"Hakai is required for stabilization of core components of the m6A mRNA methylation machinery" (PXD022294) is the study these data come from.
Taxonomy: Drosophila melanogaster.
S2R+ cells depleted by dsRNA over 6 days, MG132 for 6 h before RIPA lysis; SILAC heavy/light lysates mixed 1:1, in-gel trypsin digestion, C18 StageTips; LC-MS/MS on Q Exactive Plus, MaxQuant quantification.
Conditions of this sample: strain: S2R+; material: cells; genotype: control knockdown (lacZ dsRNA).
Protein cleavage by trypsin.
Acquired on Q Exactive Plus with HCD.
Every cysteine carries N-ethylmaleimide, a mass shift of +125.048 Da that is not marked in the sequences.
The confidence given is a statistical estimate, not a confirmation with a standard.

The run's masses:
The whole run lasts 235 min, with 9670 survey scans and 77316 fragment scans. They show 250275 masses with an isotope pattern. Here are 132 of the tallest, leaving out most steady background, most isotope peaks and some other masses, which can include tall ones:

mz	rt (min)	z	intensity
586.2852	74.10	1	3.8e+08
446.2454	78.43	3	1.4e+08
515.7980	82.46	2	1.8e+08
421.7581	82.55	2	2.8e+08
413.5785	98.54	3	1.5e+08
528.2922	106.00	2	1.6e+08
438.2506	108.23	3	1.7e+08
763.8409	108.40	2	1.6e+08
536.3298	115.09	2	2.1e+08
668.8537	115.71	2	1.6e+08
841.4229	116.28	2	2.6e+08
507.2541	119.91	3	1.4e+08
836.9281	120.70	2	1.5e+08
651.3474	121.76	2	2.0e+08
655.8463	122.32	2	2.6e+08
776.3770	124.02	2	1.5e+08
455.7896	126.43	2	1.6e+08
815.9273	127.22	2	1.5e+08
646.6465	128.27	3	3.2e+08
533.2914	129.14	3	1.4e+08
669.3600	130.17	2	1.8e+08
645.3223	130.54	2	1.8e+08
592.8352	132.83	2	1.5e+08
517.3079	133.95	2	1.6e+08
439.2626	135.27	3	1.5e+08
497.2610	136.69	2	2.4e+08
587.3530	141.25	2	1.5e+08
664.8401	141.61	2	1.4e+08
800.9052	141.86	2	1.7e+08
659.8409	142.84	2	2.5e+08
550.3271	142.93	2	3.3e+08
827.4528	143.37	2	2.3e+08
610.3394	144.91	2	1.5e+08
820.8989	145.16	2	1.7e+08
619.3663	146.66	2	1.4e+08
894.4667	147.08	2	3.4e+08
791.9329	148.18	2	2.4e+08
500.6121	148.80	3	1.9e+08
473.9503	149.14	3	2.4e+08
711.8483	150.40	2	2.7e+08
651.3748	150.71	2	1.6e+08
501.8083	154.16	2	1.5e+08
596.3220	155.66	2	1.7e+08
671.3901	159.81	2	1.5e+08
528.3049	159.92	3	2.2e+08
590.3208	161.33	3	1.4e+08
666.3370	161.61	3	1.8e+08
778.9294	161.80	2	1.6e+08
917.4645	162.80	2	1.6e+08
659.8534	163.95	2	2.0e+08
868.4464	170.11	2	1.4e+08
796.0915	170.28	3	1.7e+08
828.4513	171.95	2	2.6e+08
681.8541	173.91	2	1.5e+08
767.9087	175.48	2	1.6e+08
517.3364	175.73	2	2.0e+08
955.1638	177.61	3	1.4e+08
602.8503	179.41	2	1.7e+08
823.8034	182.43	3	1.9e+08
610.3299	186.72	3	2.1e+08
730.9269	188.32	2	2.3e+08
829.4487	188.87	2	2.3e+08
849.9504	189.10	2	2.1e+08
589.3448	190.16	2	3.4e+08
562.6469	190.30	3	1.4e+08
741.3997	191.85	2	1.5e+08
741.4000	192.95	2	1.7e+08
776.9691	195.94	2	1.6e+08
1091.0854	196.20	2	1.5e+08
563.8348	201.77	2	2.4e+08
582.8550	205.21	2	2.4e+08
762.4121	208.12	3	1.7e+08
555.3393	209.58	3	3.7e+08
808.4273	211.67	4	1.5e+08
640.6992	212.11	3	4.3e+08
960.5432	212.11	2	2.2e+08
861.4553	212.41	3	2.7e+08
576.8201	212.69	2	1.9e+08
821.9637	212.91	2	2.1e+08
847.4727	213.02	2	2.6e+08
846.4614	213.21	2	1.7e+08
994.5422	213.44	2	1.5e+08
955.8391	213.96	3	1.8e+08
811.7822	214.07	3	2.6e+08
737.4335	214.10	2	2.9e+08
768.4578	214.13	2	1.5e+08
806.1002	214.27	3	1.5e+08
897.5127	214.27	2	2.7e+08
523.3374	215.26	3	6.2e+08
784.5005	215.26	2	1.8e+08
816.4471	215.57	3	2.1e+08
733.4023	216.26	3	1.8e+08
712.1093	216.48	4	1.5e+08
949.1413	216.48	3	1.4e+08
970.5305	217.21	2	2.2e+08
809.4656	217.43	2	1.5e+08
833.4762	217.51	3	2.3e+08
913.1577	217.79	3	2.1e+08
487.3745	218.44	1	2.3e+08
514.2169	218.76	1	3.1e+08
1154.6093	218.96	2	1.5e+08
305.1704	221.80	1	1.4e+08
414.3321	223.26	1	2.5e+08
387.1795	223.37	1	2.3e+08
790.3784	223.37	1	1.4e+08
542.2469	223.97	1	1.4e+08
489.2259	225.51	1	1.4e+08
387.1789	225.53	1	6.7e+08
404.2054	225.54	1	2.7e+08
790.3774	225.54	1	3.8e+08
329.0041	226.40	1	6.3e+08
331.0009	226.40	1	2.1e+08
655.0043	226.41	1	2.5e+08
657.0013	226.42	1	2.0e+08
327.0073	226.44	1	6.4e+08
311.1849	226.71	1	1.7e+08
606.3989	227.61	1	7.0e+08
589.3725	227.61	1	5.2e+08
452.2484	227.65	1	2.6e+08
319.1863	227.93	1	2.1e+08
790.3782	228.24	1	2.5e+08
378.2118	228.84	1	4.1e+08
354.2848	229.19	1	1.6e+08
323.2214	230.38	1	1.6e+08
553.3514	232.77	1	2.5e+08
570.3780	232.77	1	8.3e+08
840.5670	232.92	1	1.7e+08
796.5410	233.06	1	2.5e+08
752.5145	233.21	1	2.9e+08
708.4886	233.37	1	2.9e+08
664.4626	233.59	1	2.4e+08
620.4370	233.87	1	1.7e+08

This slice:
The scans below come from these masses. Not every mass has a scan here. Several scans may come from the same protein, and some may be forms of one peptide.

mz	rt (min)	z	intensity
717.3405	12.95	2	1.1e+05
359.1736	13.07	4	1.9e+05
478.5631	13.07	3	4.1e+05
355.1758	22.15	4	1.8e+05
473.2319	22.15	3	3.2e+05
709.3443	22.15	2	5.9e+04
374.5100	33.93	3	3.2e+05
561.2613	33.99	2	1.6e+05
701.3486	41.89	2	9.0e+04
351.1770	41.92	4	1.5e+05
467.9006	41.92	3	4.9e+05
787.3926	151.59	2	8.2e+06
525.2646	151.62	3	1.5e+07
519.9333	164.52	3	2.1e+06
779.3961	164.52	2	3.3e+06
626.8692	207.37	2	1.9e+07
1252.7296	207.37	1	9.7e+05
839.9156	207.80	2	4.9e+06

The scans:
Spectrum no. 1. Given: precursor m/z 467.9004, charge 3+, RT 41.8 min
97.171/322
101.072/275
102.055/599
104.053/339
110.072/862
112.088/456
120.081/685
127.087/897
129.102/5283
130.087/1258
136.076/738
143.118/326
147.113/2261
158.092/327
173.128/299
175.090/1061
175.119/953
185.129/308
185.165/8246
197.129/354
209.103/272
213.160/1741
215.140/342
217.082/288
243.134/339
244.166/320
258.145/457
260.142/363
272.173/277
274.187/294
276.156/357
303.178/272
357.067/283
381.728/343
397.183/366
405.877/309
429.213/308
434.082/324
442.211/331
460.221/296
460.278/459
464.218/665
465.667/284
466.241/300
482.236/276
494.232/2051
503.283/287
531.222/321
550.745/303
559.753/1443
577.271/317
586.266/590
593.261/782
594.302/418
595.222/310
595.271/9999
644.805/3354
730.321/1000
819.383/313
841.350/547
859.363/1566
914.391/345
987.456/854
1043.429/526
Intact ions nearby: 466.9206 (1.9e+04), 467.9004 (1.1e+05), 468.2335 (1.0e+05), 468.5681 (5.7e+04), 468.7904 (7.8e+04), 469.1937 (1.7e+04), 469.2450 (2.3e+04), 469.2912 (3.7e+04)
Assignment: LVAMKEHEGMEK - 0.99
From: Coatomer subunit beta (betaCOP, P45437)
Peaks accounted for:
102.055  immonium E
104.053  immonium M
110.072  immonium H
129.102  y1-H2O
130.087  y1-NH3
147.113  y1
185.165  a2
213.160  b2
258.145  y2-H2O
260.142  internal MK
272.173  b5++
276.156  y2
397.183  y10+++
460.221  internal AMKE
464.218  y4
494.232  y8++
550.745  y9-H2O++
559.753  y9++
586.266  y10-H2O++
593.261  y5
595.271  y10++
644.805  y11++
730.321  y6
841.350  y7-H2O
859.363  y7
987.456  y8

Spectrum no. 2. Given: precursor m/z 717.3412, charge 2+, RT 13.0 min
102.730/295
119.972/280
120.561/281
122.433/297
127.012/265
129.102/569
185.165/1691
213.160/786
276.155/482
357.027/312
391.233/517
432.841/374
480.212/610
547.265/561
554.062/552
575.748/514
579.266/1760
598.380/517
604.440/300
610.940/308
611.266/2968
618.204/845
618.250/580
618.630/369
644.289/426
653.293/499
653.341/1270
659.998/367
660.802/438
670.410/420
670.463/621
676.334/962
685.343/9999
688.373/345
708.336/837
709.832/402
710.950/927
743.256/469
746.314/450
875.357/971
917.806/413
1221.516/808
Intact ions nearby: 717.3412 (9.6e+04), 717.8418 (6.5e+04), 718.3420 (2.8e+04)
Compared with scan 1, the neutral mass is about 31.99 Da heavier. Shared peaks include that scan's b2 and y2. Shifted by that mass, divided by the ion's charge: that scan's y9++ to 575.748, y10++ to 611.266, y11++ to 660.802.
Assignment: LVAM(ox)KEHEGM(ox)EK - 0.99
From: Coatomer subunit beta (betaCOP, P45437)
Peaks accounted for:
129.102  y1-H2O
185.165  a2
213.160  b2
276.155  y2
480.212  y4
575.748  y9++
579.266  y10-CH4SO++
611.266  y10++
644.289  b11++
660.802  y11++
685.343  p-CH4SO++
688.373  b6
708.336  p-H2O++
746.314  y6
875.357  y7
1221.516  y10

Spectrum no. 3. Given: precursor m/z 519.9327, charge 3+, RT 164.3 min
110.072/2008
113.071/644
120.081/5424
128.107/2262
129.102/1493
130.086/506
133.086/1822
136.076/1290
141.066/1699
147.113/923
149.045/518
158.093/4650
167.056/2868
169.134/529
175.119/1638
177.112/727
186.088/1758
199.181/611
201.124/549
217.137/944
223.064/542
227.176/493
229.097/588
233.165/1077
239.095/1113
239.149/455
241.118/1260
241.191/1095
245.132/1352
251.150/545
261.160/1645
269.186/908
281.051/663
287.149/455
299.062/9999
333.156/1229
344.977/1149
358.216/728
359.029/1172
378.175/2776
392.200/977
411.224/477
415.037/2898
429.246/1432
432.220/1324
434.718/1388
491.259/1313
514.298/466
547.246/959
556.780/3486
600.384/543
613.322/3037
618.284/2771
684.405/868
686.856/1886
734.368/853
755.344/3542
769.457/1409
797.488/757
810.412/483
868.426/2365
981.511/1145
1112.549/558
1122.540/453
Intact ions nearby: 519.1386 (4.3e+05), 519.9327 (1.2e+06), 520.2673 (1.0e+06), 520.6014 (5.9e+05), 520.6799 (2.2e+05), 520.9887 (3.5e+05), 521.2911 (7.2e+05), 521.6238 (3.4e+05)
Assignment: NAFLMLLHADQER - 0.99
From: Coatomer subunit beta (betaCOP, P45437)
Peaks accounted for:
110.072  immonium H
120.081  immonium F
158.093  a2
175.119  y1
186.088  b2
199.181  internal LL-CO
217.137  internal LM-CO
227.176  internal LL
233.165  internal FL-CO
245.132  internal LM
251.150  internal LH
261.160  internal FL
333.156  b3
358.216  internal LML
378.175  y6++
392.200  internal FLM
432.220  y3
434.718  y7++
491.259  y8++
547.246  y4
556.780  y9++
613.322  y10++
618.284  y5
686.856  y11++
755.344  y6
868.426  y7
981.511  y8
1112.549  y9

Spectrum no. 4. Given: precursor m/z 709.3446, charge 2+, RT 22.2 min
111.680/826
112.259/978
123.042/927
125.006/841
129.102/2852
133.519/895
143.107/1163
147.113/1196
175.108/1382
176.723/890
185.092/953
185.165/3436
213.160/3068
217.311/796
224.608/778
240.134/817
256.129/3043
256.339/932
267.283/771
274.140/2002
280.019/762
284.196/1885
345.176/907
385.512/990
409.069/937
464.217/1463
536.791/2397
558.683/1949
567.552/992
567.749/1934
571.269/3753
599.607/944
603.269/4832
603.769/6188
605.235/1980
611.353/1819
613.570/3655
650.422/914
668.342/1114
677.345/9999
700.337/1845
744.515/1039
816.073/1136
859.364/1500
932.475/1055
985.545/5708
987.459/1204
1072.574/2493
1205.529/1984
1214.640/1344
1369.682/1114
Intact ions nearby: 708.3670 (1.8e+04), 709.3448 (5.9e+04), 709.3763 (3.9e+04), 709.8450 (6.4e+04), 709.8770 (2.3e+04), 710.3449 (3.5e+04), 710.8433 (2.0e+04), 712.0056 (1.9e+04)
Against scan 2, this peptide measures about 15.99 Da lighter. Shared peaks include scan 2's b2. Moved by the same mass, divided by the ion's charge: that scan's y4 to 464.217, y7 to 859.364, y9++ to 567.749, y10 to 1205.529, y10++ to 603.269.
Assignment: LVAM(ox)KEHEGMEK - 0.99
From: Coatomer subunit beta (betaCOP, P45437)
Peaks accounted for:
129.102  y1-H2O
147.113  y1
185.165  a2
213.160  b2
284.196  b3
464.217  y4
567.749  y9++
571.269  y10-CH4SO++
603.269  y10++
603.769  y10++ M+1
677.345  p-CH4SO++
700.337  p-H2O++
859.364  y7
987.459  y8
1205.529  y10

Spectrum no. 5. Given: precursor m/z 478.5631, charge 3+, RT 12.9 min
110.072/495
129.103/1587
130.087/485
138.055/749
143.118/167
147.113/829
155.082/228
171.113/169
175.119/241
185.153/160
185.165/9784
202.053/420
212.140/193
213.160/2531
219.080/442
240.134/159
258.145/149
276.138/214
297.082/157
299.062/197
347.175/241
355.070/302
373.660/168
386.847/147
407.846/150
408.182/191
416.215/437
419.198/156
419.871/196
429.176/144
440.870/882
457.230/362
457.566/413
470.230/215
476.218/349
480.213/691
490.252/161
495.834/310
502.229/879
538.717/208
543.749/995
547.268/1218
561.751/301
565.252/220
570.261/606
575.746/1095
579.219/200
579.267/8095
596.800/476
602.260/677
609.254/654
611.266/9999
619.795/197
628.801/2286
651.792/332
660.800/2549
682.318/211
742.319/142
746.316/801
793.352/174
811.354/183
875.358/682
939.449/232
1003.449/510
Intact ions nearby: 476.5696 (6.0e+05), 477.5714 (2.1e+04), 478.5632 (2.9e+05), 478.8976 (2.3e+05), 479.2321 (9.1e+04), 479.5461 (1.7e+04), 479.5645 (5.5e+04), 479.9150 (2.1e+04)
The same neutral mass as scan 2, at another charge and at about the same time. The peaks in common include that scan's b2, y4, y6, y7, y9++, y10++ and y11++.
Assignment: LVAM(ox)KEHEGM(ox)EK - 0.99
From: Coatomer subunit beta (betaCOP, P45437)
Peaks accounted for:
110.072  immonium H
129.103  y1-H2O
130.087  y1-NH3
143.118  internal VA-CO
147.113  y1
171.113  internal VA
185.165  a2
213.160  b2
219.080  internal AM(ox)
258.145  y2-H2O
276.138  internal M(ox)K
347.175  internal AM(ox)K
373.660  y6++
407.846  y10+++
408.182  y10+++ M+1
416.215  y4-CH4SO
429.176  y7-H2O++
440.870  y11+++
457.230  p-CH4SO+++
457.566  p-CH4SO+++ M+1
470.230  y8-CH4SO++
476.218  internal AM(ox)KE
480.213  y4
502.229  y8++
543.749  y9-CH4SO++
575.746  y9++
579.267  y10-CH4SO++
602.260  y10-H2O++
609.254  y5
611.266  y10++
628.801  y11-CH4SO++
651.792  y11-H2O++
660.800  y11++
682.318  y6-CH4SO
746.316  y6
811.354  y7-CH4SO
875.358  y7
939.449  y8-CH4SO
1003.449  y8

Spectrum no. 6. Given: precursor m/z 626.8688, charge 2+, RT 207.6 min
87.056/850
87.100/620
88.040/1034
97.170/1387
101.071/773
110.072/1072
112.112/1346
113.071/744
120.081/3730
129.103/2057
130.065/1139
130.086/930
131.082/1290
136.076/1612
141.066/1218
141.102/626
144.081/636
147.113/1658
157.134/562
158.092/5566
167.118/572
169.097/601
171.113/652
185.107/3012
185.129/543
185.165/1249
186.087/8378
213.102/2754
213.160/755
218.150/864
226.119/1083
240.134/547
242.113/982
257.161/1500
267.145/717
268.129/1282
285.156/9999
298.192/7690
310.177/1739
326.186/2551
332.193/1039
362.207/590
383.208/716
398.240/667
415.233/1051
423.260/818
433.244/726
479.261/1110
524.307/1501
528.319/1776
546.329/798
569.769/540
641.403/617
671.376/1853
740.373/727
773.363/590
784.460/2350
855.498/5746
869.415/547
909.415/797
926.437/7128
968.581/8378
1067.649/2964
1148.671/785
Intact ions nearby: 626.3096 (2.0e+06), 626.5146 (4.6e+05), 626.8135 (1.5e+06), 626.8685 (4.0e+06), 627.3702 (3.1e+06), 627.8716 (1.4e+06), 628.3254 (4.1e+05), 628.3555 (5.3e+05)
Assignment: NAVLAIFTIYK - 0.99
From: Coatomer subunit beta (betaCOP, P45437)
Peaks accounted for:
87.056  a1
120.081  immonium F
129.103  y1-H2O
130.086  y1-NH3
136.076  immonium Y
147.113  y1
157.134  internal LA-CO
158.092  a2
171.113  internal AV
185.129  internal LA
185.165  internal VL-CO
186.087  b2
213.160  internal VL
257.161  a3
267.145  b3-H2O
268.129  b3-NH3
285.156  b3
310.177  y2
362.207  internal IFT
398.240  b4
423.260  y3
433.244  internal AIFT
524.307  y4
671.376  y5
784.460  y6
855.498  y7
968.581  y8
1067.649  y9

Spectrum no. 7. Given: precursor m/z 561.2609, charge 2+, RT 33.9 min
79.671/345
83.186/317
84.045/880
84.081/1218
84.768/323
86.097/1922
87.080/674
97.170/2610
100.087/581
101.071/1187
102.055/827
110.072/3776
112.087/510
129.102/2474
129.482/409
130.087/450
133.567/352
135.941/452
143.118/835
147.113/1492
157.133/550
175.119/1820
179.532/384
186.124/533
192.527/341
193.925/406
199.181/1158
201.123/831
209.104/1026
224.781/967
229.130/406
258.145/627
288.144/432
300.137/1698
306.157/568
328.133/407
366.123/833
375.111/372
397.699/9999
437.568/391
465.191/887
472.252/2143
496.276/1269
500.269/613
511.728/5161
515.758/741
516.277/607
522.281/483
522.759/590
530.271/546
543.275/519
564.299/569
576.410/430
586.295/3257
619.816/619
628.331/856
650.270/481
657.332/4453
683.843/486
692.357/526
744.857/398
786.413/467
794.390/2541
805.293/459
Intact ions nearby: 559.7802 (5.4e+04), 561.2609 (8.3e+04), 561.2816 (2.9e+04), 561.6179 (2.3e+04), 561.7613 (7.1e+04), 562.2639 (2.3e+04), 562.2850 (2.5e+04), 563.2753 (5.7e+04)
Assignment: VCHANPAER - 0.99
From: Coatomer subunit beta (betaCOP, P45437)
Peaks accounted for:
84.045  immonium E-H2O
102.055  immonium E
110.072  immonium H
112.087  immonium R-NH3
175.119  y1
209.104  internal HA
300.137  a2
328.133  b2
366.123  internal CH
397.699  y7++
465.191  b3
472.252  y4
511.728  y8++
586.295  y5
650.270  b5
657.332  y6
794.390  y7

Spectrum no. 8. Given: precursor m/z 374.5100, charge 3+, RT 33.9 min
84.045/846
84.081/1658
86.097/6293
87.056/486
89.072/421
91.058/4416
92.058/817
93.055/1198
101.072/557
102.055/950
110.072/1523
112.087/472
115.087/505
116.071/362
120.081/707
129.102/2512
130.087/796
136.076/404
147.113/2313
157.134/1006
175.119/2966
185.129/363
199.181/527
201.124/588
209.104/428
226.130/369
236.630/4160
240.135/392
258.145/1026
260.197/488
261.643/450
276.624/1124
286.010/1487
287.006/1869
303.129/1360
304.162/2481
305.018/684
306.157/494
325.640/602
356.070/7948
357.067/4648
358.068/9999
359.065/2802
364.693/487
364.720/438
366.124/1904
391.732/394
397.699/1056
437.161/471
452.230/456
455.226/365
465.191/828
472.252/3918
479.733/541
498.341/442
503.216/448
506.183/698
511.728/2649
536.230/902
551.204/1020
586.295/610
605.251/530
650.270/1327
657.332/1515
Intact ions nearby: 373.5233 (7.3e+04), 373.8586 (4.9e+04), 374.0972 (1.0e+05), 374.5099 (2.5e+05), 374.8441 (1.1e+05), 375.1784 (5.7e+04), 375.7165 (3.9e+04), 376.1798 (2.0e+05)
Same neutral mass as scan 7, in a different charge state and at about the same time. Recurring here: that scan's b3, b5, y1, y4, y5, y6, y7++ and y8++.
Assignment: VCHANPAER - 0.99
From: Coatomer subunit beta (betaCOP, P45437)
Peaks accounted for:
84.045  immonium E-H2O
87.056  immonium N
102.055  immonium E
110.072  immonium H
112.087  immonium R-NH3
175.119  y1
236.630  y4++
304.162  y2
325.640  b5++
397.699  y7++
437.161  internal CHA
455.226  y4-NH3
465.191  b3
472.252  y4
503.216  y8-NH3++
511.728  y8++
536.230  b4
551.204  internal CHAN
586.295  y5
650.270  b5
657.332  y6

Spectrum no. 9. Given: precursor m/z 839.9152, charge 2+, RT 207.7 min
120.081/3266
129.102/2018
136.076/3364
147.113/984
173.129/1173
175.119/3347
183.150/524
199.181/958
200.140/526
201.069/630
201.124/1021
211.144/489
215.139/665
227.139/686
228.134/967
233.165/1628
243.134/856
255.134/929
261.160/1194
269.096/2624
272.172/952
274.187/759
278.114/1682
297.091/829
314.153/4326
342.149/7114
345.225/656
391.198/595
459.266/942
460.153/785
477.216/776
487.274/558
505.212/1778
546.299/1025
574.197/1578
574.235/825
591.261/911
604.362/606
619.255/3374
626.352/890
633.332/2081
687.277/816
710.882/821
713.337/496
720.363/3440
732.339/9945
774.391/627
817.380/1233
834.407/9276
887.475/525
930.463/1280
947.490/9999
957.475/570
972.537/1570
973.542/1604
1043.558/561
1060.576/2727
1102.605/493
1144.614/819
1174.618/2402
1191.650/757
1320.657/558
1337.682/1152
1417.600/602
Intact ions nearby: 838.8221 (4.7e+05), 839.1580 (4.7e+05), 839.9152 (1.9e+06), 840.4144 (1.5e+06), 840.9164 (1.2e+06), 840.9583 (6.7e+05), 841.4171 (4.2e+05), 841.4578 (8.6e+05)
Assignment: CIYNLLNSSSNAVR - 0.99
From: Coatomer subunit beta (betaCOP, P45437)
Peaks accounted for:
136.076  immonium Y
175.119  y1
200.140  internal NL-CO
201.069  a1
228.134  internal NL
274.187  y2
278.114  internal YN
314.153  a2
342.149  b2
345.225  y3
391.198  internal IYN
459.266  y4
477.216  a3
505.212  b3
546.299  y5
591.261  a4
619.255  b4
633.332  y6
720.363  y7
732.339  b5
817.380  y8-NH3
834.407  y8
930.463  y9-NH3
947.490  y9
1043.558  y10-NH3
1060.576  y10
1174.618  y11
1320.657  y12-NH3
1337.682  y12

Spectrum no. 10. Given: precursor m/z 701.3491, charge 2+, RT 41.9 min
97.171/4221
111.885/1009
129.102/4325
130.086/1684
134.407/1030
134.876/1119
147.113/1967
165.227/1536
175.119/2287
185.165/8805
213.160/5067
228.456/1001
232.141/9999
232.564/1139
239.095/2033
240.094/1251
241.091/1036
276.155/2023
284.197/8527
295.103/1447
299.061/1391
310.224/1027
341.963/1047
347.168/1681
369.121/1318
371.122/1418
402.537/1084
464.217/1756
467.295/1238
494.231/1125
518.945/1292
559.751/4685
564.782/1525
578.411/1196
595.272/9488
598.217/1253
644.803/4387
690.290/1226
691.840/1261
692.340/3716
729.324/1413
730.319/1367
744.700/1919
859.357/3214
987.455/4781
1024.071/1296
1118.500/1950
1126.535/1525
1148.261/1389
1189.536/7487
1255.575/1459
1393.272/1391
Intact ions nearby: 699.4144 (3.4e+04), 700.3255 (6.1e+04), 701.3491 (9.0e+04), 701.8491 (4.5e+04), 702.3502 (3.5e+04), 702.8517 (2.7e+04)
Same neutral mass as scan 1, at another charge and at about the same time. Recurring here: scan 1's y4, y6, y7, y8, y8++, y9++, y10++ and y11++.
Assignment: LVAMKEHEGMEK - 0.99
From: Coatomer subunit beta (betaCOP, P45437)
Peaks accounted for:
129.102  y1-H2O
130.086  y1-NH3
147.113  y1
185.165  a2
213.160  b2
276.155  y2
284.197  b3
464.217  y4
494.231  y8++
559.751  y9++
595.272  y10++
644.803  y11++
692.340  p-H2O++
730.319  y6
859.357  y7
987.455  y8
1118.500  y9
1126.535  b10
1189.536  y10
1255.575  b11

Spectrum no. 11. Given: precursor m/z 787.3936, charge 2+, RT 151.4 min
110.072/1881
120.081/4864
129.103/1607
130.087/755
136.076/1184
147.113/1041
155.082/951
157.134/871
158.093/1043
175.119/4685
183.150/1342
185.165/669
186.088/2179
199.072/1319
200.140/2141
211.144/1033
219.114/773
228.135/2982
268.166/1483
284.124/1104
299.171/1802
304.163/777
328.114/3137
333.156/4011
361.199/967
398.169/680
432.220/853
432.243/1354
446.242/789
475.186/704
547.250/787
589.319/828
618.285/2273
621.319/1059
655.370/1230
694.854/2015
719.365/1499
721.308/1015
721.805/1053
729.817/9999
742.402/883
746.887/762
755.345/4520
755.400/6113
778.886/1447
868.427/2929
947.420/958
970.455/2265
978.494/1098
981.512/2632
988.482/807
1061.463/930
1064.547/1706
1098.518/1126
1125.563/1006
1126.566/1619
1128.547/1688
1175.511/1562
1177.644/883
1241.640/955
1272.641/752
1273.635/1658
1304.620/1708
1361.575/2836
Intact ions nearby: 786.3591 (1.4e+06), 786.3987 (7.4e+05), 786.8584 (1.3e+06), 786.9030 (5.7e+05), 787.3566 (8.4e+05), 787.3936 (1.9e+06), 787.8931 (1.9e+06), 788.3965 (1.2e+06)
Against scan 3, the neutral mass is about 16.00 Da heavier. Recurring here: scan 3's b3, y1, y3, y4, y5, y6, y7 and y8. Moved by the same mass, divided by the ion's charge: scan 3's y9 to 1128.547, y10++ to 621.319, y11++ to 694.854.
Assignment: NAFLM(ox)LLHADQER - 0.99
From: Coatomer subunit beta (betaCOP, P45437)
Peaks accounted for:
110.072  immonium H
120.081  immonium F
158.093  a2
175.119  y1
186.088  b2
304.163  y2
333.156  b3
432.220  y3
446.242  b4
547.250  y4
589.319  y10-CH4SO++
618.285  y5
621.319  y10++
694.854  y11++
755.345  y6
755.400  p-CH4SO++
778.886  p-NH3++
868.427  y7
981.512  y8
1064.547  y9-CH4SO
1128.547  y9
1241.640  y10
Likely also present: LPGENNCGMVAWR (2+), giving b2 211.144, b3 268.166, y2 361.199, y6 719.365, y7 947.420, y8 1061.463, y9 1175.511, y11 1361.575

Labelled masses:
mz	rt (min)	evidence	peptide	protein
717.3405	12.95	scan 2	LVAM(ox)KEHEGM(ox)EK	betaCOP
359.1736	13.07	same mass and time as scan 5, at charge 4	LVAM(ox)KEHEGM(ox)EK	betaCOP
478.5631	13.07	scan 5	LVAM(ox)KEHEGM(ox)EK	betaCOP
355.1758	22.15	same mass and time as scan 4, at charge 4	LVAM(ox)KEHEGMEK	betaCOP
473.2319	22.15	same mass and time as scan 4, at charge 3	LVAM(ox)KEHEGMEK	betaCOP
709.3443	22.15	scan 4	LVAM(ox)KEHEGMEK	betaCOP
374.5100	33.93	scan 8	VCHANPAER	betaCOP
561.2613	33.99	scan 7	VCHANPAER	betaCOP
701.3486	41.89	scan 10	LVAMKEHEGMEK	betaCOP
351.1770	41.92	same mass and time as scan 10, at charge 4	LVAMKEHEGMEK	betaCOP
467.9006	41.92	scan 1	LVAMKEHEGMEK	betaCOP
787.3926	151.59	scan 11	NAFLM(ox)LLHADQER	betaCOP
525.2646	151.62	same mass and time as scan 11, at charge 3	NAFLM(ox)LLHADQER	betaCOP
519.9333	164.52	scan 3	NAFLMLLHADQER	betaCOP
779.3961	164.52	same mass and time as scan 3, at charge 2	NAFLMLLHADQER	betaCOP
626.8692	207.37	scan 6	NAVLAIFTIYK	betaCOP
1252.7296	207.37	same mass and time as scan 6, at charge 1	NAVLAIFTIYK	betaCOP
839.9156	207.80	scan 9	CIYNLLNSSSNAVR	betaCOP

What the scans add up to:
- Scans 1, 2, 3, 4, 5, 6, 7, 8, 9, 10 and 11: 5 peptides of Coatomer subunit beta (betaCOP, P45437). These scans cover residues 152-162, 190-202, 232-240, 246-259 and 303-314 of its 964 residues.